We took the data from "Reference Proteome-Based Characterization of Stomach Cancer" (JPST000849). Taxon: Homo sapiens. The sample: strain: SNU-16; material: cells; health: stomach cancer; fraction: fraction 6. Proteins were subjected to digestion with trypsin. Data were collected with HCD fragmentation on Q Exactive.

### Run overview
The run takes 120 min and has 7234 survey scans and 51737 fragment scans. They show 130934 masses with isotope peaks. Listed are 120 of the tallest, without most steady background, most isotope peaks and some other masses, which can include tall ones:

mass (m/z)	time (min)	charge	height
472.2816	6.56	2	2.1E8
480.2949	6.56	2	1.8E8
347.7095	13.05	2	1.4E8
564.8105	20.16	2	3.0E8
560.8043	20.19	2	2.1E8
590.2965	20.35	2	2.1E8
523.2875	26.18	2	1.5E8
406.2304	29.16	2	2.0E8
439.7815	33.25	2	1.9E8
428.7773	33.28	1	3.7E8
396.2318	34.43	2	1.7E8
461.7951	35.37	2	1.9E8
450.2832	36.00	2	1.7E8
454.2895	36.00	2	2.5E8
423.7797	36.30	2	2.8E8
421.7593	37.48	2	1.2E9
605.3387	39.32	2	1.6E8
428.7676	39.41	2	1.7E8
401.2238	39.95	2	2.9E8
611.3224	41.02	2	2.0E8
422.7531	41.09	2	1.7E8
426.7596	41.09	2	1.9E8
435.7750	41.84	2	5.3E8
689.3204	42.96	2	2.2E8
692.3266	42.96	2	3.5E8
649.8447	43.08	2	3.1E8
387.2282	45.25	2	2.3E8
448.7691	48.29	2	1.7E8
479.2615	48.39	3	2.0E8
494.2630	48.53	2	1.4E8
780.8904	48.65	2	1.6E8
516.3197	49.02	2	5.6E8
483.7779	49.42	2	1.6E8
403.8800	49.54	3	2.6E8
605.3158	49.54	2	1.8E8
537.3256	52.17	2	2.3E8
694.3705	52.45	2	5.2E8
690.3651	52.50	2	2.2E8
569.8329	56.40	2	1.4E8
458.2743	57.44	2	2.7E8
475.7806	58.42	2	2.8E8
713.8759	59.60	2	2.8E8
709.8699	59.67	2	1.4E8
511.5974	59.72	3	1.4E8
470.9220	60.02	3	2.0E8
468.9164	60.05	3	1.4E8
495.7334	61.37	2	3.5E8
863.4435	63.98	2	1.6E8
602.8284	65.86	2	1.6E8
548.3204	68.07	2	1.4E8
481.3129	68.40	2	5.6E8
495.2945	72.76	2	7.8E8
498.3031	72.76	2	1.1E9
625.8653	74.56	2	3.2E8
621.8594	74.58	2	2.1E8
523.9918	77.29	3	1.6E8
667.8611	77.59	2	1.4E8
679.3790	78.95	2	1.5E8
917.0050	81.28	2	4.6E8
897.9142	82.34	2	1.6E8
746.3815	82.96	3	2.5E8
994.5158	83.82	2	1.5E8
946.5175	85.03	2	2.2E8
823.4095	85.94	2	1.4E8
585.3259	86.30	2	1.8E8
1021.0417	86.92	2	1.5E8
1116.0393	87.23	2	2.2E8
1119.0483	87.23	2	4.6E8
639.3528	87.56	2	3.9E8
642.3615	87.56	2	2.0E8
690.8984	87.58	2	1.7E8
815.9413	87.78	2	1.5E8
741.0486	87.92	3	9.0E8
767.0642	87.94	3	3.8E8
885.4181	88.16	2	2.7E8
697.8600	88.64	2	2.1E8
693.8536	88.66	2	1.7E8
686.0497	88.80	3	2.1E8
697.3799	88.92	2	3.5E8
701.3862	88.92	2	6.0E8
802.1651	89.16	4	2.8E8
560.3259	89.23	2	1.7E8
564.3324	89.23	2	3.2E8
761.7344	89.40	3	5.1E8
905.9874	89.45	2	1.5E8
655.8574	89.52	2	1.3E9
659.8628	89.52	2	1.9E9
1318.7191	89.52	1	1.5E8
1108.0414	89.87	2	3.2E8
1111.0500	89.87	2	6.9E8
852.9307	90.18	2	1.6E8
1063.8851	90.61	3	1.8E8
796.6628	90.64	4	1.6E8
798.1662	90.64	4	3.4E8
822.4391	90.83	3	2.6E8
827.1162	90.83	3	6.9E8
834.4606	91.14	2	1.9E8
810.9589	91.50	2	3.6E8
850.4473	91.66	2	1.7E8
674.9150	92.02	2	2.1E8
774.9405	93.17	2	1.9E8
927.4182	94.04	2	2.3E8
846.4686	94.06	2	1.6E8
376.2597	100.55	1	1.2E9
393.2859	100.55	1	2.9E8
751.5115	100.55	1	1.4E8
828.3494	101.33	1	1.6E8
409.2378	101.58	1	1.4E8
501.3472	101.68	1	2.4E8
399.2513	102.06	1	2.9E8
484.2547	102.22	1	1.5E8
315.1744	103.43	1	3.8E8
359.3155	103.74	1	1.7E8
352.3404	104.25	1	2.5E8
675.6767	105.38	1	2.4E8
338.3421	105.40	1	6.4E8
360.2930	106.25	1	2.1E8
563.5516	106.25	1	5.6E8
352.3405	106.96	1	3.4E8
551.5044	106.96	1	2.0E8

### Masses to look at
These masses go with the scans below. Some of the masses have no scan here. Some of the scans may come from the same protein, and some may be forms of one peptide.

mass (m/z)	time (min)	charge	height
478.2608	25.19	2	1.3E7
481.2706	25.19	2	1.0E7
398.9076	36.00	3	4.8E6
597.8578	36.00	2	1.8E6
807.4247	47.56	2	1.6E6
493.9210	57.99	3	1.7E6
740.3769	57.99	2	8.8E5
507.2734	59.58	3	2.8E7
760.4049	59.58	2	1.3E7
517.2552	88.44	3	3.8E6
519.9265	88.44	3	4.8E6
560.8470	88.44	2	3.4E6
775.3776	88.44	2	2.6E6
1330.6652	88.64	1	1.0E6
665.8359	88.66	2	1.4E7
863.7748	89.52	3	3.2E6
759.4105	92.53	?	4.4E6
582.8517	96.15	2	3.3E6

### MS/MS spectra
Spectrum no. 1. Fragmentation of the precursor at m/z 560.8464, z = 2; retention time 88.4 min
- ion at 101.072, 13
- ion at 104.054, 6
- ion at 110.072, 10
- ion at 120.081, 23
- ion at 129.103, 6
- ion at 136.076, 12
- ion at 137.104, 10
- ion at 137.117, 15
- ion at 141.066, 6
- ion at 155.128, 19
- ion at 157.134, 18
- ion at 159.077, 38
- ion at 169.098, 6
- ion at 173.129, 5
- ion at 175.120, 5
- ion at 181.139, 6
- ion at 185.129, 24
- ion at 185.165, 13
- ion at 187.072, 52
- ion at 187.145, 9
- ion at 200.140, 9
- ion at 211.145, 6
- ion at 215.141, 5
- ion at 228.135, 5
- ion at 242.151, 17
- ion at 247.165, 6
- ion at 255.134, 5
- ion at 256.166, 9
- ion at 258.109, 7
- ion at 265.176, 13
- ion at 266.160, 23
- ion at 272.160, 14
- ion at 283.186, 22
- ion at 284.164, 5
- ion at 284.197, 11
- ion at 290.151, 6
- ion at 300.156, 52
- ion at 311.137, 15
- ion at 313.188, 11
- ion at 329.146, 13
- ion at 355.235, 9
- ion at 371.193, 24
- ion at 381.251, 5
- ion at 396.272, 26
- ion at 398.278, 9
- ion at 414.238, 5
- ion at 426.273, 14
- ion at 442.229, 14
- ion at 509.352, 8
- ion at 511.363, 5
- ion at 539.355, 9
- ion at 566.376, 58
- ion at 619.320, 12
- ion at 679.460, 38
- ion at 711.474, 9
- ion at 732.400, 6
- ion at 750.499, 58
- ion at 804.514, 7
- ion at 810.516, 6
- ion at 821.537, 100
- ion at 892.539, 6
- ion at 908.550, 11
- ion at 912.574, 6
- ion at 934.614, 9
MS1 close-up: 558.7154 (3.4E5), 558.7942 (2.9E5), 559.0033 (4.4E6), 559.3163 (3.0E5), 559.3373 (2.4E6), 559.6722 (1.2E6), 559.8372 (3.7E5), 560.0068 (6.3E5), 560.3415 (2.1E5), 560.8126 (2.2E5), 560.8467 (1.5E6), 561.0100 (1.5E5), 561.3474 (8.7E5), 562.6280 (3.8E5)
Top candidate: DAIAALGLLQK[+8.0142] - firm
Peak annotations: [(101.072, "imm(Q)"), (137.117, "y1-H2O"), (155.128, "y1"), (157.134, "internal AI-CO"), (159.077, "a2"), (185.129, "internal AI"), (187.072, "b2"), (242.151, "internal LQ"), (256.166, "internal AIA"), (265.176, "y2-H2O"), (266.160, "y2-NH3"), (272.160, "a3"), (283.186, "y2"), (284.197, "internal LGL"), (300.156, "b3"), (313.188, "internal AALG"), (355.235, "internal LLQ"), (371.193, "b4"), (396.272, "y3"), (414.238, "a5"), (442.229, "b5"), (509.352, "y4"), (566.376, "y5"), (679.460, "y6"), (750.499, "y7"), (804.514, "y8-NH3"), (821.537, "y8"), (934.614, "y9")]

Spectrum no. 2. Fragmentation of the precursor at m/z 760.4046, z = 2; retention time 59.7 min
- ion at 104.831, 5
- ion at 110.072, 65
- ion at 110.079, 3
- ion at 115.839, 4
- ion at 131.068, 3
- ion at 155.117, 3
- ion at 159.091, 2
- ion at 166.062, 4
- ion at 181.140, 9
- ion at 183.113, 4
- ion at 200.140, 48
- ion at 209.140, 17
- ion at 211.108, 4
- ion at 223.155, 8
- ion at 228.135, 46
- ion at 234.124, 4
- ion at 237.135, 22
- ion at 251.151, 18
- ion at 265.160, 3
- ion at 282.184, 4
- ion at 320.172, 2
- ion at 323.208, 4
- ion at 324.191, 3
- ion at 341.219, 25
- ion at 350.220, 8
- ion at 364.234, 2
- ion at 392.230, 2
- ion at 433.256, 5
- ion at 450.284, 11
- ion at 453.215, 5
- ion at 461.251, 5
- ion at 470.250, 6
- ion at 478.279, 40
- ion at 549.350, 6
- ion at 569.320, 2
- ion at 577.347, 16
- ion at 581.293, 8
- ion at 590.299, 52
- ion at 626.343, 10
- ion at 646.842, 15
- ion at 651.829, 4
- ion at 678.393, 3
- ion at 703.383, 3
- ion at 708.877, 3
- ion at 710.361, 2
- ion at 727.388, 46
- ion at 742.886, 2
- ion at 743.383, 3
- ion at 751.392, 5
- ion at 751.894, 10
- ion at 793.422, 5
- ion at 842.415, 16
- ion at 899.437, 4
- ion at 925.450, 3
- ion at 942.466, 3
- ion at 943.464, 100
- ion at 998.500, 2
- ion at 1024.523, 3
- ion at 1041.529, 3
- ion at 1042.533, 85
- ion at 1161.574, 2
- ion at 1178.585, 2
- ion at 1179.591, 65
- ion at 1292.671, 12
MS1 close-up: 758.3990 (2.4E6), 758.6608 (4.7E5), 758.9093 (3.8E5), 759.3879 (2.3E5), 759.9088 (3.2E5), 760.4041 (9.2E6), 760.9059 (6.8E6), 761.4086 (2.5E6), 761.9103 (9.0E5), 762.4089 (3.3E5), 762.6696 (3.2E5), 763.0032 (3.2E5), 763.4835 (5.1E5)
Top candidate: NLLHVTDTGVGMTR[+6.0201] - firm
Peak annotations: [(110.072, "imm(H)"), (181.140, "y1"), (200.140, "a2"), (209.140, "internal HV-CO"), (211.108, "b2-NH3"), (223.155, "internal LH-CO"), (228.135, "b2"), (237.135, "internal HV"), (251.151, "internal LH"), (265.160, "y2-NH3"), (282.184, "y2"), (323.208, "b3-H2O"), (324.191, "b3-NH3"), (341.219, "b3"), (350.220, "internal LHV"), (364.234, "internal LLH"), (450.284, "a4"), (461.251, "b4-NH3"), (470.250, "y4"), (478.279, "b4"), (549.350, "a5"), (569.320, "y5"), (577.347, "b5"), (581.293, "y11-H2O^2"), (590.299, "y11^2"), (626.343, "y6"), (646.842, "y12^2"), (678.393, "b6"), (703.383, "y13^2"), (710.361, "y7-NH3"), (727.388, "y7"), (751.894, "prec-NH3^2"), (793.422, "b7"), (842.415, "y8"), (925.450, "y9-H2O"), (943.464, "y9"), (1024.523, "y10-H2O"), (1042.533, "y10"), (1161.574, "y11-H2O"), (1179.591, "y11"), (1292.671, "y12")]

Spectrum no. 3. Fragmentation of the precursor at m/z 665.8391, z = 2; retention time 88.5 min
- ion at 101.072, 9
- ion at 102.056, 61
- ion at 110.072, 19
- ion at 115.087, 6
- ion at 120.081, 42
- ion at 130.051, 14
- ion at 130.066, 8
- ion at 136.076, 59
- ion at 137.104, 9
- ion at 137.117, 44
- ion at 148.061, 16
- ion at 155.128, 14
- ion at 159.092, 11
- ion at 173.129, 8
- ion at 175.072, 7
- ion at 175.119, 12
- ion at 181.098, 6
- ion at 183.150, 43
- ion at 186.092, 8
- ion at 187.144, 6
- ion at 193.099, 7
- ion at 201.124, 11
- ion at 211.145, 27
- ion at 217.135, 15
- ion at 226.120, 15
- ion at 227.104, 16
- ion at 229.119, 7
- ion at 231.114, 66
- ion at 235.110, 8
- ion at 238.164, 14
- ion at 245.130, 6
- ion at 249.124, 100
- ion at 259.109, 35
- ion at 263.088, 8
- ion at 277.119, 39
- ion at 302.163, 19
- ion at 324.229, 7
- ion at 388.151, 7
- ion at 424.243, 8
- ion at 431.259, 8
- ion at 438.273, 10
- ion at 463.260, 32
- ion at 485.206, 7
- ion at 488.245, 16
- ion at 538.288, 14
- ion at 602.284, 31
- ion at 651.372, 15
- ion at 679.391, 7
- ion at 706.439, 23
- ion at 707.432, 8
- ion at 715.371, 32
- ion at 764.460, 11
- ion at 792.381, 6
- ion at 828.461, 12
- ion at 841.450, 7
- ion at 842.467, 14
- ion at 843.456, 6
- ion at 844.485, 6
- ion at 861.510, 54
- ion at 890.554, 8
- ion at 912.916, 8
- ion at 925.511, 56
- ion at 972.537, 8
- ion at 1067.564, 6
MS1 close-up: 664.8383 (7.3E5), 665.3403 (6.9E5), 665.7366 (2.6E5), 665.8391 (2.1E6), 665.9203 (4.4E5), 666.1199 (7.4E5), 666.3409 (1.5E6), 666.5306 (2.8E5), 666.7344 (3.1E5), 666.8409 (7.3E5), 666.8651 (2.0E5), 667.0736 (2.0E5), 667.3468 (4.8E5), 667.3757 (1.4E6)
Top candidate: EFEPLLNWM[+15.9949]K[+8.0142] - good
Peak annotations: [(102.056, "a1"), (120.081, "imm(F)"), (137.117, "y1-H2O"), (155.128, "y1"), (159.092, "imm(W)"), (183.150, "internal PL-CO"), (211.145, "internal PL"), (227.104, "internal EP"), (238.164, "y2-CH4SO"), (249.124, "a2"), (259.109, "b2-H2O"), (277.119, "b2"), (302.163, "y2"), (324.229, "internal PLL"), (388.151, "b3-H2O"), (424.243, "y3-CH4SO"), (431.259, "y7-CH4SO^2"), (438.273, "internal PLLN"), (463.260, "y7^2"), (485.206, "b4-H2O"), (488.245, "y3"), (538.288, "y4-CH4SO"), (602.284, "y4"), (651.372, "y5-CH4SO"), (715.371, "y5"), (764.460, "y6-CH4SO"), (828.461, "y6"), (861.510, "y7-CH4SO"), (925.511, "y7")]

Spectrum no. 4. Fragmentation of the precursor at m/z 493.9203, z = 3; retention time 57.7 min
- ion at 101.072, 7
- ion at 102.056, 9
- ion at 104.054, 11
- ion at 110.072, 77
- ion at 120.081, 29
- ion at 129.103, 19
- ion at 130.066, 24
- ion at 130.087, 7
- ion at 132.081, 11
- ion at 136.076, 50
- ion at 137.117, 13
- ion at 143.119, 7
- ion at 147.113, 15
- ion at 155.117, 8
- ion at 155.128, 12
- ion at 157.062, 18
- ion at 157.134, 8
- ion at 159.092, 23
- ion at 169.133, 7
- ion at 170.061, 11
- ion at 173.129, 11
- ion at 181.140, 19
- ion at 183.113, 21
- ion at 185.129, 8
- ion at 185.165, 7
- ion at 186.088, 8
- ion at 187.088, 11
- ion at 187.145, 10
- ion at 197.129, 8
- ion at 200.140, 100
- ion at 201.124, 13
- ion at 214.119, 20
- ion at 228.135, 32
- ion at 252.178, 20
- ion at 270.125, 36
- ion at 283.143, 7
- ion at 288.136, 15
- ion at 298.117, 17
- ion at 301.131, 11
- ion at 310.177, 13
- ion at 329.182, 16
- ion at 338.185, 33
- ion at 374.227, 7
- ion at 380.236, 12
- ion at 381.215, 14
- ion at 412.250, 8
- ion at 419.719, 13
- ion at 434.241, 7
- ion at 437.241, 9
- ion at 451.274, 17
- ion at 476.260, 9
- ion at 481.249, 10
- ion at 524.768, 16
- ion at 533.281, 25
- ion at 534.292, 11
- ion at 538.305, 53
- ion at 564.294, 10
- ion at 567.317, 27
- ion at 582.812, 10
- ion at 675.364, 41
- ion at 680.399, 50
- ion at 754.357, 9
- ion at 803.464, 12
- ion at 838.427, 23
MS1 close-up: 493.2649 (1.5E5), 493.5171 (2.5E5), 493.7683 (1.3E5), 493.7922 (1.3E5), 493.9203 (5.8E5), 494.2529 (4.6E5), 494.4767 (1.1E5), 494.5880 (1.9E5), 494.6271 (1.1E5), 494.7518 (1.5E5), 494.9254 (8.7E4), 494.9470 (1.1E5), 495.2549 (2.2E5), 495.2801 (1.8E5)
Top candidate: EWVNLYHSAAAGR[+6.0201] - firm
Peak annotations: [(102.056, "a1"), (110.072, "imm(H)"), (136.076, "imm(Y)"), (159.092, "imm(W)"), (181.140, "y1"), (200.140, "internal NL-CO"), (214.119, "internal VN"), (228.135, "internal NL"), (288.136, "a2"), (298.117, "b2-H2O"), (301.131, "internal YH"), (329.182, "y7-H2O^2"), (338.185, "y7^2"), (380.236, "y4"), (419.719, "y8^2"), (451.274, "y5"), (476.260, "y9^2"), (524.768, "y10-NH3^2"), (533.281, "y10^2"), (538.305, "y6"), (582.812, "y11^2"), (675.364, "y7"), (838.427, "y8")]

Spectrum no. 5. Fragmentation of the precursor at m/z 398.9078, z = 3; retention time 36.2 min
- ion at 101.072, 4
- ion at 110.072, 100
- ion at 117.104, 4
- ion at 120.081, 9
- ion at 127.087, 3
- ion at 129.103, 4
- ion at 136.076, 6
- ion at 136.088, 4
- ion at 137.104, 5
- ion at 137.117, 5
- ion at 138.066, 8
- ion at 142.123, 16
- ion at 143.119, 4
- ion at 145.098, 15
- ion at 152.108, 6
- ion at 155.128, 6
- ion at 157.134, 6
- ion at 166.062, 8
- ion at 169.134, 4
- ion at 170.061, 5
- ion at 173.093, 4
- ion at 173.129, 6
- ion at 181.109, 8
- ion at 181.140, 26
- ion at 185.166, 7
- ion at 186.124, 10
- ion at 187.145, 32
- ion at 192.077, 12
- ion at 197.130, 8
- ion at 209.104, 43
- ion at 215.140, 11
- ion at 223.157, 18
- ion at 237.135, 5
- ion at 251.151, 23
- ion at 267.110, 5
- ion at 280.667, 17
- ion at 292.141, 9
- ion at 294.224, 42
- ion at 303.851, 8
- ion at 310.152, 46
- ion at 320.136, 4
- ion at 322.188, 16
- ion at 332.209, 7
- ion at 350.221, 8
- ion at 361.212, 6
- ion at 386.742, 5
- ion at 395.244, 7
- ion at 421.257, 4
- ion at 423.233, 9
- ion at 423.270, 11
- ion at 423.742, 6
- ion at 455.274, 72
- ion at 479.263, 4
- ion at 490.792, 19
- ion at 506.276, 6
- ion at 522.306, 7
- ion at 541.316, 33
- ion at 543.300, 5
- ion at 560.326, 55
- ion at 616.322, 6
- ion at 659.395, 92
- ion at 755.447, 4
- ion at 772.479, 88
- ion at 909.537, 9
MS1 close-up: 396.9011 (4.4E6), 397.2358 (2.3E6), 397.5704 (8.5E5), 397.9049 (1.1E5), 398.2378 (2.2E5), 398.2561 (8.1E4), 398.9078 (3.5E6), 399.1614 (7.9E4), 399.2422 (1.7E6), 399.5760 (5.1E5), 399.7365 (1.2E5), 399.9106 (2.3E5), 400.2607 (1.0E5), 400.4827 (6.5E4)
Top candidate: ITAHLVHELR[+6.0201] - firm
Peak annotations: [(110.072, "imm(H)"), (145.098, "internal TA-CO"), (173.093, "internal TA"), (181.109, "internal AH-CO"), (181.140, "y1"), (187.145, "a2"), (197.130, "b2-H2O"), (209.104, "internal AH"), (215.140, "b2"), (223.157, "internal HL-CO"), (237.135, "internal VH"), (251.151, "internal HL"), (267.110, "internal HE"), (280.667, "y4^2"), (292.141, "internal TAH-H2O"), (294.224, "y2"), (303.851, "y7^3"), (310.152, "internal TAH"), (322.188, "internal AHL"), (350.221, "internal HLV"), (361.212, "y9^3"), (386.742, "y6^2"), (395.244, "a4"), (421.257, "internal AHLV"), (423.233, "b4"), (423.270, "y3"), (455.274, "y7^2"), (479.263, "internal LVHE"), (490.792, "y8^2"), (541.316, "y9^2"), (543.300, "y4-NH3"), (560.326, "y4"), (659.395, "y5"), (755.447, "y6-NH3"), (772.479, "y6"), (909.537, "y7")]

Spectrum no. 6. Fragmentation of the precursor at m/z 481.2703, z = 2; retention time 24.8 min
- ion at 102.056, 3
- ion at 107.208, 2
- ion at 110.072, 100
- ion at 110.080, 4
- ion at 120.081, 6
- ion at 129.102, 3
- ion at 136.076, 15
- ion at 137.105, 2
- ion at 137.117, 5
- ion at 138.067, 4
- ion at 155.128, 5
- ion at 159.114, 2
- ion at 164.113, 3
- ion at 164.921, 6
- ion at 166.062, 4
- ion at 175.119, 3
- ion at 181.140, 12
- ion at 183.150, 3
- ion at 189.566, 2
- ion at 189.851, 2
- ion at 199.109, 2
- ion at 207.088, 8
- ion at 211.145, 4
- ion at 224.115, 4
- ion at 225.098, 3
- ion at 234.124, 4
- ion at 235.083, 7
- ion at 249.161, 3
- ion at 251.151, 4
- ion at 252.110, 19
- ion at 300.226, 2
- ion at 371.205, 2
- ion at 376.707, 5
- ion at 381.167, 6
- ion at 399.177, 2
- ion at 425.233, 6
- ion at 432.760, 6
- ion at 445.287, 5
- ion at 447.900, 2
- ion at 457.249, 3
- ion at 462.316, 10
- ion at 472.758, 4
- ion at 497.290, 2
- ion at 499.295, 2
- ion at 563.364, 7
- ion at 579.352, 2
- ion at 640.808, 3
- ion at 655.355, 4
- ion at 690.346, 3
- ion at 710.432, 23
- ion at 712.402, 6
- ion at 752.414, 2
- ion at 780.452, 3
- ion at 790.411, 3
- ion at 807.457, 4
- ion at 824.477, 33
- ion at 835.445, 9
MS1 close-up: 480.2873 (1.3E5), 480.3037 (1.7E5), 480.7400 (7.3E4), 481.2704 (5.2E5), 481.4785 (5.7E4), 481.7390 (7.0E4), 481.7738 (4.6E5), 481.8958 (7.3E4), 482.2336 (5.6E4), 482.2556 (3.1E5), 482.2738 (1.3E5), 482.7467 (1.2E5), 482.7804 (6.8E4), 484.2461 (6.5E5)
Top candidate: HNFTPLAR[+6.0201] - firm
Peak annotations: [(110.072, "imm(H)"), (120.081, "imm(F)"), (164.113, "y1-NH3"), (181.140, "y1"), (183.150, "internal PL-CO"), (199.109, "internal TP"), (211.145, "internal PL"), (224.115, "a2"), (235.083, "b2-NH3"), (252.110, "b2"), (381.167, "b3-H2O"), (399.177, "b3"), (445.287, "y4-NH3"), (462.316, "y4"), (472.758, "prec-NH3^2"), (563.364, "y5"), (710.432, "y6"), (807.457, "y7-NH3"), (824.477, "y7")]

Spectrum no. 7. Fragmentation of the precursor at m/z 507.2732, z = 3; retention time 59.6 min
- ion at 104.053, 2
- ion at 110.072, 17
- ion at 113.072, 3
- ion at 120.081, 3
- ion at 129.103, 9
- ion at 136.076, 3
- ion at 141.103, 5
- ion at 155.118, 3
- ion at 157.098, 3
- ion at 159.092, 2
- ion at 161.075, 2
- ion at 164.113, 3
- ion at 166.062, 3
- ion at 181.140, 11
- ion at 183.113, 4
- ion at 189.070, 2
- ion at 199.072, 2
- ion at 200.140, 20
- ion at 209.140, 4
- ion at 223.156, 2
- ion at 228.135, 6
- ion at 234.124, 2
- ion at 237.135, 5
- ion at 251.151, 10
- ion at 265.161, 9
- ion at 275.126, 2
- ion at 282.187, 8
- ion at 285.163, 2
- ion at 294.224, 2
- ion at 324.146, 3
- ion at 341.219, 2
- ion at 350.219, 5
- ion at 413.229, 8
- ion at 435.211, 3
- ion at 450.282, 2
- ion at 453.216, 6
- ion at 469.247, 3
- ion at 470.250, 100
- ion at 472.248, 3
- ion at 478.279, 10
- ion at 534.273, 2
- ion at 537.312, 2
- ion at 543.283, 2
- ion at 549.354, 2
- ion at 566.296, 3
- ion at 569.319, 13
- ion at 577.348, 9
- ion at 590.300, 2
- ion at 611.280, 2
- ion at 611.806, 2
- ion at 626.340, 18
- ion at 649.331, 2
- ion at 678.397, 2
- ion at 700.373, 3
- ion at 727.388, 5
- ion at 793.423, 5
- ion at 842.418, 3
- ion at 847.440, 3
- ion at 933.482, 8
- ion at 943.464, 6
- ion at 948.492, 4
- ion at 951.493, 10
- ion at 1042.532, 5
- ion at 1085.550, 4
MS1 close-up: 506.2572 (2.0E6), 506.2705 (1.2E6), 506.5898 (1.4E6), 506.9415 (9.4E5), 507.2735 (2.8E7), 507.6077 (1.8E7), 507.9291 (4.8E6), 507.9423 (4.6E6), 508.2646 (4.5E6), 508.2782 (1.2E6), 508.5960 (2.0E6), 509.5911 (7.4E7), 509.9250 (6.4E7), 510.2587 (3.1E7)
Same neutral mass as scan 2, in a different charge state and at about the same time. The peaks in common include scan 2's y4, y5, y6, y7, y8, y9, y10 and y11^2.
Top candidate: NLLHVTDTGVGMTR[+6.0201] - firm
Peak annotations: [(104.053, "imm(M)"), (110.072, "imm(H)"), (129.103, "internal GV-CO"), (157.098, "internal GV"), (161.075, "internal GM-CO"), (164.113, "y1-NH3"), (181.140, "y1"), (189.070, "internal GM"), (200.140, "a2"), (209.140, "internal HV-CO"), (223.156, "internal LH-CO"), (228.135, "b2"), (237.135, "internal HV"), (251.151, "internal LH"), (265.161, "y2-NH3"), (282.187, "y2"), (285.163, "y5^2"), (341.219, "b3"), (350.219, "internal LHV"), (413.229, "y3"), (450.282, "a4"), (470.250, "y4"), (478.279, "b4"), (549.354, "a5"), (569.319, "y5"), (577.348, "b5"), (590.300, "y11^2"), (626.340, "y6"), (678.397, "b6"), (727.388, "y7"), (793.423, "b7"), (842.418, "y8"), (933.482, "b9-H2O"), (943.464, "y9"), (951.493, "b9"), (1042.532, "y10")]

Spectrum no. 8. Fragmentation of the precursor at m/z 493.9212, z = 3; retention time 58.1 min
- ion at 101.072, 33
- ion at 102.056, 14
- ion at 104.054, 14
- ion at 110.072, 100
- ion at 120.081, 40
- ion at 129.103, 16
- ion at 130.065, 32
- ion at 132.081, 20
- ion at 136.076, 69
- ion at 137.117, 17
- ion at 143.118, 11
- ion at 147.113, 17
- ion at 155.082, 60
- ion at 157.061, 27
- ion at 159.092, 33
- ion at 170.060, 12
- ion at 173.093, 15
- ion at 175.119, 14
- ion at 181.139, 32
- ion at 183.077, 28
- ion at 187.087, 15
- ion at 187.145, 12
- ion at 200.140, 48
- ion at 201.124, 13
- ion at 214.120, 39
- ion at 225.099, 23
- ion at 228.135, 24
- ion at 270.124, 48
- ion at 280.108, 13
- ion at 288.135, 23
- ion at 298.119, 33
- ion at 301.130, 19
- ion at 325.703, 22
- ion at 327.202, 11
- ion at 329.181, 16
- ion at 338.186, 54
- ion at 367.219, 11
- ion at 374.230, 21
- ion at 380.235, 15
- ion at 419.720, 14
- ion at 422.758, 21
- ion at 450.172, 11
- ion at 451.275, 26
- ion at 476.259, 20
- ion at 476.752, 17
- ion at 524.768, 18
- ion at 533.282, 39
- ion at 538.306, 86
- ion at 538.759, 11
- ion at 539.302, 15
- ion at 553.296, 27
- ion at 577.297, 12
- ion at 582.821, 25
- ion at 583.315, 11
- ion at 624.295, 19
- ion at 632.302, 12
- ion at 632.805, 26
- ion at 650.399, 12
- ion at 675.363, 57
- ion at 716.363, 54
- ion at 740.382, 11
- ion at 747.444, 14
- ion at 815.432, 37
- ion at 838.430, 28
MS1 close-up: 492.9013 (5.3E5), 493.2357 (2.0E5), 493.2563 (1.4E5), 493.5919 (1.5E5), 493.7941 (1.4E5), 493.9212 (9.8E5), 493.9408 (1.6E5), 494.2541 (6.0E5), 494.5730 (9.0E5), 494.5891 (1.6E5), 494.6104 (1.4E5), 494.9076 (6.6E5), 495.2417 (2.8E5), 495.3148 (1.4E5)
Same precursor as scan 4 and at about the same time. Shared peaks include that scan's y6, y7, y7^2, y8, y8^2, y9^2, y10^2 and y11^2.
Top candidate: EWVNLYHSAAAGR[+6.0201] - firm
Peak annotations: [(102.056, "a1"), (110.072, "imm(H)"), (136.076, "imm(Y)"), (159.092, "imm(W)"), (181.139, "y1"), (200.140, "internal NL-CO"), (214.120, "internal VN"), (225.099, "internal HS"), (228.135, "internal NL"), (288.135, "a2"), (298.119, "b2-H2O"), (301.130, "internal YH"), (327.202, "internal VNL"), (329.181, "y7-H2O^2"), (338.186, "y7^2"), (380.235, "y4"), (419.720, "y8^2"), (451.275, "y5"), (476.259, "y9^2"), (524.768, "y10-NH3^2"), (533.282, "y10^2"), (538.306, "y6"), (582.821, "y11^2"), (675.363, "y7"), (740.382, "prec^2"), (838.430, "y8")]

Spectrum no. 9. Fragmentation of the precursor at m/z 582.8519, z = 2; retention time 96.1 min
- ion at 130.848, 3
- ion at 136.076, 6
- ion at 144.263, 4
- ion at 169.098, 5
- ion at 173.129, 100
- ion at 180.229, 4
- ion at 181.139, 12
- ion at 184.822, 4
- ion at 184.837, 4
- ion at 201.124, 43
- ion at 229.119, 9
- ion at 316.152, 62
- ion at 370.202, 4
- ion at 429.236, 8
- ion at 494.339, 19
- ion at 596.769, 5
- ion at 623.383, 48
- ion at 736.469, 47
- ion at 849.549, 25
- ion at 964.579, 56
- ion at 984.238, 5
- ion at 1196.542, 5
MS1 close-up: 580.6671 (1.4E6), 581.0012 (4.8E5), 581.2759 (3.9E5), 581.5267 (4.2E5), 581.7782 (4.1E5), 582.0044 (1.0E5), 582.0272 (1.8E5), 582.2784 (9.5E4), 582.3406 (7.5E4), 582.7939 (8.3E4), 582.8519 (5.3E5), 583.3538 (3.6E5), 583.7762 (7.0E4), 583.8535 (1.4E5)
Top candidate: SLDLIESLLR[+6.0201] - firm
Peak annotations: [(173.129, "a2"), (181.139, "y1"), (201.124, "b2"), (229.119, "internal LD"), (316.152, "b3"), (429.236, "b4"), (494.339, "y4"), (623.383, "y5"), (736.469, "y6"), (849.549, "y7"), (964.579, "y8")]

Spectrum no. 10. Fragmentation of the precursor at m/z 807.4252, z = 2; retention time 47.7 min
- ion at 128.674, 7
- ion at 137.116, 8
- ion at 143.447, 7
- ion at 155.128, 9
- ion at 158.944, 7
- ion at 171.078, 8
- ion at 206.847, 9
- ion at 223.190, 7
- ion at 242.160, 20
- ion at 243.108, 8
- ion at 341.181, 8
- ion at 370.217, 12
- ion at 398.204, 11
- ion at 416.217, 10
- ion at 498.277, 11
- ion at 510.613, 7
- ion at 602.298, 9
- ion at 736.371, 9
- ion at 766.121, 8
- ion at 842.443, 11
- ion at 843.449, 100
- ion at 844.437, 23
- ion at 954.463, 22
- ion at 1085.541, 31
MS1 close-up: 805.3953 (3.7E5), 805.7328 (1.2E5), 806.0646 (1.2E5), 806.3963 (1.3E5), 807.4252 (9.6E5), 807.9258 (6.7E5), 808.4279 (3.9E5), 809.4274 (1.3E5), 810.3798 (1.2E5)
Top candidate: LGTSGLNQPTFQQSK[+8.0142] - firm
Peak annotations: [(137.116, "y1-H2O"), (155.128, "y1"), (242.160, "y2"), (243.108, "internal NQ"), (341.181, "b4-H2O"), (370.217, "y3"), (398.204, "b5-H2O"), (416.217, "b5"), (498.277, "y4"), (602.298, "internal PTFQQ"), (843.449, "y7"), (1085.541, "y9")]

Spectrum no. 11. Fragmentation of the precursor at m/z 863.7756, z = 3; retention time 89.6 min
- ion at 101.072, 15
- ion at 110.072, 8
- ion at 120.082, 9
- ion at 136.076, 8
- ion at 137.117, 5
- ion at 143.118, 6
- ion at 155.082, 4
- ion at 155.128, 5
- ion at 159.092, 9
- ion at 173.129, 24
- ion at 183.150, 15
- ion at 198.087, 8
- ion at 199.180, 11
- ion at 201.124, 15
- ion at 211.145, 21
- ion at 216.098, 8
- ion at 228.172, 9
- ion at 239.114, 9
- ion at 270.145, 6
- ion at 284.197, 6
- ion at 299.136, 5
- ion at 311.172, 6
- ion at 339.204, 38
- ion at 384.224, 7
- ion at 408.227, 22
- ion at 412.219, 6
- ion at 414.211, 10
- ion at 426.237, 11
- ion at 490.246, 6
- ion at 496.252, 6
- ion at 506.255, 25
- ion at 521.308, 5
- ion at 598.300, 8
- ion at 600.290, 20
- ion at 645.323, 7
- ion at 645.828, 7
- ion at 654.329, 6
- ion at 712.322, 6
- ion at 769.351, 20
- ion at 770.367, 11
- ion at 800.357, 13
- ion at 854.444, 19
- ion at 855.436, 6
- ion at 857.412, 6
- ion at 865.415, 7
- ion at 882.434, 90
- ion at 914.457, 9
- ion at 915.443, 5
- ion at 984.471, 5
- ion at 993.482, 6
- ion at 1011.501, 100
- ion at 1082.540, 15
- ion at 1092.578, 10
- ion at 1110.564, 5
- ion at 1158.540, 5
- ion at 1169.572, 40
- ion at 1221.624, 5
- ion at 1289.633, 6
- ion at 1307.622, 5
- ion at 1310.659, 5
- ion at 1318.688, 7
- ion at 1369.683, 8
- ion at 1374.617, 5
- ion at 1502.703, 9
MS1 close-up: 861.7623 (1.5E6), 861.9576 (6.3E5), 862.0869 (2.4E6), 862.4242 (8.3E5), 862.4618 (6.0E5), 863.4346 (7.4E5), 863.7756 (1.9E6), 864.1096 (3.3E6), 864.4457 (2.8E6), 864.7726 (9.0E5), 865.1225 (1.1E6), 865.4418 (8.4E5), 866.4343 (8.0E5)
Top candidate: THSGLTDGIPLQSISAPGSGIWSDGK[+8.0142] - firm
Peak annotations: [(101.072, "imm(Q)"), (110.072, "imm(H)"), (137.117, "y1-H2O"), (155.082, "internal PG"), (155.128, "y1"), (159.092, "imm(W)"), (173.129, "internal SI-CO"), (183.150, "internal IP-CO"), (198.087, "internal QS-H2O"), (201.124, "internal SI"), (211.145, "internal IP"), (216.098, "internal QS"), (239.114, "b2"), (299.136, "internal PGSG"), (339.204, "internal PLQ"), (412.219, "internal PGSGI"), (414.211, "y4"), (426.237, "internal PLQS"), (490.246, "b10^2"), (496.252, "b5"), (506.255, "y10^2"), (598.300, "internal PGSGIW"), (600.290, "y5"), (645.323, "b13-H2O^2"), (645.828, "b13-NH3^2"), (654.329, "b13^2"), (712.322, "b7"), (769.351, "b8"), (854.444, "y17^2"), (882.434, "b9"), (914.457, "y9"), (993.482, "y10-H2O"), (1011.501, "y10"), (1082.540, "y11"), (1092.578, "b11"), (1169.572, "y12"), (1369.683, "y14")]

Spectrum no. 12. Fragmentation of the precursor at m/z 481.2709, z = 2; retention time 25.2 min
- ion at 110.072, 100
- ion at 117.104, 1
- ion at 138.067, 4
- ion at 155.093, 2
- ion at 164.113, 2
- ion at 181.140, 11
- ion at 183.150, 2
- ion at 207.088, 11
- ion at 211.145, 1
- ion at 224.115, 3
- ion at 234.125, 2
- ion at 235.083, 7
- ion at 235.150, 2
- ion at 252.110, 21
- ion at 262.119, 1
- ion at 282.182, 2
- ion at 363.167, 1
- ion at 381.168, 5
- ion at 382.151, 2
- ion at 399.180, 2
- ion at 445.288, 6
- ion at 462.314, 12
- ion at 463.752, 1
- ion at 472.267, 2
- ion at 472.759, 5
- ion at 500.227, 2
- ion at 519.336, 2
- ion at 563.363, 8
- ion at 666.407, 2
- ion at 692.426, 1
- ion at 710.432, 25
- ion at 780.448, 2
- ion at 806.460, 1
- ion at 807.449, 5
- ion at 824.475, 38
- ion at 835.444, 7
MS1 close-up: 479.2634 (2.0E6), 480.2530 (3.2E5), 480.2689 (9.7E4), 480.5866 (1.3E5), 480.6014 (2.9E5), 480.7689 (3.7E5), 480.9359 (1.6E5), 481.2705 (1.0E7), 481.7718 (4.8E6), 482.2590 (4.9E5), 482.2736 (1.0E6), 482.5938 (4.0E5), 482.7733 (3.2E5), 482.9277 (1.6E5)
The same precursor as scan 6 and at about the same time. The peaks in common include that scan's b2, b3, y1, y4, y5, y6 and y7.
Top candidate: HNFTPLAR[+6.0201] - firm
Peak annotations: [(110.072, "imm(H)"), (164.113, "y1-NH3"), (181.140, "y1"), (183.150, "internal PL-CO"), (211.145, "internal PL"), (224.115, "a2"), (234.125, "internal NF-CO"), (235.083, "b2-NH3"), (235.150, "y2-NH3"), (252.110, "b2"), (262.119, "internal NF"), (282.182, "y5^2"), (363.167, "internal NFT"), (381.168, "b3-H2O"), (382.151, "b3-NH3"), (399.180, "b3"), (445.288, "y4-NH3"), (462.314, "y4"), (472.267, "prec-H2O^2"), (472.759, "prec-NH3^2"), (500.227, "b4"), (563.363, "y5"), (692.426, "y6-H2O"), (710.432, "y6"), (806.460, "y7-H2O"), (807.449, "y7-NH3"), (824.475, "y7")]

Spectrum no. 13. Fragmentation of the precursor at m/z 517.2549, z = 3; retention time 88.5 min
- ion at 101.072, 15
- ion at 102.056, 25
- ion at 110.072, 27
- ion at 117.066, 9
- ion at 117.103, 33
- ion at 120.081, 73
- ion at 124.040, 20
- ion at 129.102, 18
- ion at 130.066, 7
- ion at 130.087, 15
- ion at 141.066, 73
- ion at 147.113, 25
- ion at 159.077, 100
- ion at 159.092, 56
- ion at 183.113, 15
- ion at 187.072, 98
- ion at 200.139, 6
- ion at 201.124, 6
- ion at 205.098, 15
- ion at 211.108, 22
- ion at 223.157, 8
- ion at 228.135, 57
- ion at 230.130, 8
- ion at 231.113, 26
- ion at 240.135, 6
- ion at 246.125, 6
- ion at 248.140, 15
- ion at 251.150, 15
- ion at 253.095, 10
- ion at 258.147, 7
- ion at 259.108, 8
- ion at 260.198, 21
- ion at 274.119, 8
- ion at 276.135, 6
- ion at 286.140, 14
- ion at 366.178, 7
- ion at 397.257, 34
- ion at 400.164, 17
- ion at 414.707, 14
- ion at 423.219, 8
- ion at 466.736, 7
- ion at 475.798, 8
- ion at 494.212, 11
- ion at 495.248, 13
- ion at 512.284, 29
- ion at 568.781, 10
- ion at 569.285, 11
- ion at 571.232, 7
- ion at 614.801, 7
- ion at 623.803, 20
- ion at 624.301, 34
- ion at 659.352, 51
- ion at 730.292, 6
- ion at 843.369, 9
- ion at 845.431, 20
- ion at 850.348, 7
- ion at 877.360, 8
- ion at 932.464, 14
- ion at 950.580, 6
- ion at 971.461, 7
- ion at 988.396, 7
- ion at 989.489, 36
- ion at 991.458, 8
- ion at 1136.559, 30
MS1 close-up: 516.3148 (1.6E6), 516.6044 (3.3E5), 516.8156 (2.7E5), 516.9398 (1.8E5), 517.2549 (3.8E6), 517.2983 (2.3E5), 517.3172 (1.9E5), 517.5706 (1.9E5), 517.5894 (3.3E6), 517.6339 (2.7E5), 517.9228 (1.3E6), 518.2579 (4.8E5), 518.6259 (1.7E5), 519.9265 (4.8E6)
Top candidate: GEVQFGSWFDHIK - firm
Peak annotations: [(101.072, "imm(Q)"), (102.056, "imm(E)"), (110.072, "imm(H)"), (120.081, "imm(F)"), (129.102, "y1-H2O"), (130.087, "y1-NH3"), (147.113, "y1"), (159.077, "a2"), (159.092, "imm(W)"), (187.072, "b2"), (200.139, "internal VQ-CO"), (205.098, "internal FG"), (223.157, "internal HI-CO"), (228.135, "internal VQ"), (246.125, "internal SW-CO"), (248.140, "internal QF-CO"), (251.150, "internal HI"), (253.095, "internal DH"), (258.147, "a3"), (260.198, "y2"), (274.119, "internal SW"), (276.135, "internal QF"), (286.140, "b3"), (366.178, "internal DHI"), (397.257, "y3"), (400.164, "internal FDH"), (414.707, "y6-NH3^2"), (423.219, "y6^2"), (466.736, "y7^2"), (495.248, "y8^2"), (512.284, "y4"), (568.781, "y9^2"), (569.285, "y9^2 13C"), (623.803, "y10-H2O^2"), (624.301, "y10-NH3^2"), (659.352, "y5"), (845.431, "y6"), (932.464, "y7"), (989.489, "y8"), (1136.559, "y9")]

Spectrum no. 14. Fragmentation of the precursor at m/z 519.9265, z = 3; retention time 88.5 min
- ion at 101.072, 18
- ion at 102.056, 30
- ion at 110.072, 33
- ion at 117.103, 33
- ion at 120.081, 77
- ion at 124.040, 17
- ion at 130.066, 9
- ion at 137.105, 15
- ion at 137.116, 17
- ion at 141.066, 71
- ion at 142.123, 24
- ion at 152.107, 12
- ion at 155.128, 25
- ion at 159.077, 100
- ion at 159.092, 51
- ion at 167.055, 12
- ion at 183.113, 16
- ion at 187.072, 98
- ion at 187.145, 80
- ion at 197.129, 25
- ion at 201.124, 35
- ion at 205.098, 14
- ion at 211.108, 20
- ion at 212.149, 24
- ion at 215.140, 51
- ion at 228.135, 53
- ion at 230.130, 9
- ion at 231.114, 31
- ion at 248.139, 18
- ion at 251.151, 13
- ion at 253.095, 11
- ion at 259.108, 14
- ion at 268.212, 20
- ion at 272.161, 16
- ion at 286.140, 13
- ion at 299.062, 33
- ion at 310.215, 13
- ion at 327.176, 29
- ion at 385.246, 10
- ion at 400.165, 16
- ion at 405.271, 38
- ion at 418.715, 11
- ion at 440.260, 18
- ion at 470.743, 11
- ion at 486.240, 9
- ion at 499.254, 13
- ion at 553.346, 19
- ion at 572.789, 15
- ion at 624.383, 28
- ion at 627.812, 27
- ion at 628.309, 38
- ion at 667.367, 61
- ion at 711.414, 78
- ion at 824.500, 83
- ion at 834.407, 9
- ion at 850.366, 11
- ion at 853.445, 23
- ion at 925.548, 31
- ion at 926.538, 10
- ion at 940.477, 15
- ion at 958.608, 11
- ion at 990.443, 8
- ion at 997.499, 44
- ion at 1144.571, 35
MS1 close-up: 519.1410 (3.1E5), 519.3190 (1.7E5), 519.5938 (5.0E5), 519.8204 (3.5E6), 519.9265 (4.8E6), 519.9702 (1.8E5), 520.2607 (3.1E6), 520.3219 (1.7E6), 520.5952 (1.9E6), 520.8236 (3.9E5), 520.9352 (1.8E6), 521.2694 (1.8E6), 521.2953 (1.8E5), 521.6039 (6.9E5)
Against scan 13, the neutral mass is about 8.01 Da heavier. The peaks in common include scan 13's b2 and b3. Shifted by that mass: scan 13's y1 to 155.128, y2 to 268.212, y3 to 405.271, y5 to 667.367, y6 to 853.445.
Top candidate: GEVQFGSWFDHIK[+8.0142] - firm
Peak annotations: [(101.072, "imm(Q)"), (102.056, "imm(E)"), (110.072, "imm(H)"), (120.081, "imm(F)"), (137.116, "y1-H2O"), (155.128, "y1"), (159.077, "a2"), (159.092, "imm(W)"), (187.072, "b2"), (205.098, "internal FG"), (228.135, "internal VQ"), (251.151, "internal HI"), (253.095, "internal DH"), (268.212, "y2"), (286.140, "b3"), (400.165, "internal FDH"), (405.271, "y3"), (418.715, "y6-NH3^2"), (470.743, "y7^2"), (499.254, "y8^2"), (572.789, "y9^2"), (627.812, "y10-H2O^2"), (628.309, "y10-NH3^2"), (667.367, "y5"), (853.445, "y6"), (940.477, "y7"), (997.499, "y8"), (1144.571, "y9")]

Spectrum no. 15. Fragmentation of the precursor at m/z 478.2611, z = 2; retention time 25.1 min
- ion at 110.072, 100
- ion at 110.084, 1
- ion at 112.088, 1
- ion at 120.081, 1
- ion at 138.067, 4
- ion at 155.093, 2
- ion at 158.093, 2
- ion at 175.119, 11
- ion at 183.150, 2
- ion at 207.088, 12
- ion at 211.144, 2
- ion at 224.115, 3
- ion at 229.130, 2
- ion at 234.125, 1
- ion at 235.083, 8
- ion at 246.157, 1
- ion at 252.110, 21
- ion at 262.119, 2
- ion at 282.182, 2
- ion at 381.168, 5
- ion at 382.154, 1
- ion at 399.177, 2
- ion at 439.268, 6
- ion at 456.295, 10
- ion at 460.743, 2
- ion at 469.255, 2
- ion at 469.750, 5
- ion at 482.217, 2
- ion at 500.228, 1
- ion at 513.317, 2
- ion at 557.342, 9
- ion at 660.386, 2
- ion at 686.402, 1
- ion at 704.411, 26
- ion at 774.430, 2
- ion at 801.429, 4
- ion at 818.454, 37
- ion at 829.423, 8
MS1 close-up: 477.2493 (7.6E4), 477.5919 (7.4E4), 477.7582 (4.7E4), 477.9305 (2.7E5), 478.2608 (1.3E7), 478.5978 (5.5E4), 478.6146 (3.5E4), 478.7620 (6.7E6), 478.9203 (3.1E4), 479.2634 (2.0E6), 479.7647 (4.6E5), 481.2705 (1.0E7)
Compared with scan 6, this peptide measures about 6.02 Da lighter. Recurring here: that scan's b2 and b3. Moved by the same mass: that scan's y1 to 175.119, y4 to 456.295, y5 to 557.342, y6 to 704.411, y7 to 818.454.
Top candidate: HNFTPLAR - firm
Peak annotations: [(110.072, "imm(H)"), (112.088, "imm(R-NH3)"), (120.081, "imm(F)"), (158.093, "y1-NH3"), (175.119, "y1"), (183.150, "internal PL-CO"), (211.144, "internal PL"), (224.115, "a2"), (229.130, "y2-NH3"), (234.125, "internal NF-CO"), (235.083, "b2-NH3"), (246.157, "y2"), (252.110, "b2"), (262.119, "internal NF"), (282.182, "internal PLA"), (381.168, "b3-H2O"), (382.154, "b3-NH3"), (399.177, "b3"), (439.268, "y4-NH3"), (456.295, "y4"), (469.255, "prec-H2O^2"), (469.750, "prec-NH3^2"), (482.217, "b4-H2O"), (500.228, "b4"), (557.342, "y5"), (686.402, "y6-H2O"), (704.411, "y6"), (801.429, "y7-NH3"), (818.454, "y7")]

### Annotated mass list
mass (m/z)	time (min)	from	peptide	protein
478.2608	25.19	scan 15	HNFTPLAR	ACAA2
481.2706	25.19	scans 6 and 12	HNFTPLAR[+6.0201]	ACAA2
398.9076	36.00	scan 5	ITAHLVHELR[+6.0201]	ACAA2
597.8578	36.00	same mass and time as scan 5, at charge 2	ITAHLVHELR[+6.0201]	ACAA2
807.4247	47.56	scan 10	LGTSGLNQPTFQQSK[+8.0142]	CNOT1
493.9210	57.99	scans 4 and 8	EWVNLYHSAAAGR[+6.0201]	CNOT1
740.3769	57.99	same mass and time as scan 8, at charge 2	EWVNLYHSAAAGR[+6.0201]	CNOT1
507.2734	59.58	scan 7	NLLHVTDTGVGMTR[+6.0201]	HSP90B1
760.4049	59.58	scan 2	NLLHVTDTGVGMTR[+6.0201]	HSP90B1
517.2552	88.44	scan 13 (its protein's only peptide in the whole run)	GEVQFGSWFDHIK	SULT2B1 (rests on one peptide)
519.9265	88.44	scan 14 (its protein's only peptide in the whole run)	GEVQFGSWFDHIK[+8.0142]	SULT2B1 (rests on one peptide)
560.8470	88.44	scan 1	DAIAALGLLQK[+8.0142]	CNOT1
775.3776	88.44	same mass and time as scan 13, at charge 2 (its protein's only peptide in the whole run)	GEVQFGSWFDHIK	SULT2B1 (rests on one peptide)
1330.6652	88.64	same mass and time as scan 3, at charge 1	EFEPLLNWM[+15.9949]K[+8.0142]	HSP90B1
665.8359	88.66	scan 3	EFEPLLNWM[+15.9949]K[+8.0142]	HSP90B1
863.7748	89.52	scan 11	THSGLTDGIPLQSISAPGSGIWSDGK[+8.0142]	CNOT1
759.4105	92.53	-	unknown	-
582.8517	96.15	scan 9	SLDLIESLLR[+6.0201]	CNOT1

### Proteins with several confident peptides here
- Scans 1, 4, 8, 9, 10 and 11: 5 peptides of CCR4-NOT transcription complex subunit 1 (CNOT1, A5YKK6). These scans cover residues 300-325, 450-459, 809-823, 1654-1664 and 1858-1870 of its 2376 residues.
- Scans 2, 3 and 7: 2 peptides of Endoplasmin (HSP90B1, P14625). These scans cover residues 143-156 and 614-623 of its 803 residues.
- Scans 5, 6, 12 and 15: 2 peptides of 3-ketoacyl-CoA thiolase, mitochondrial (ACAA2, P42765). These scans cover residues 271-278 and 361-370 of its 397 residues.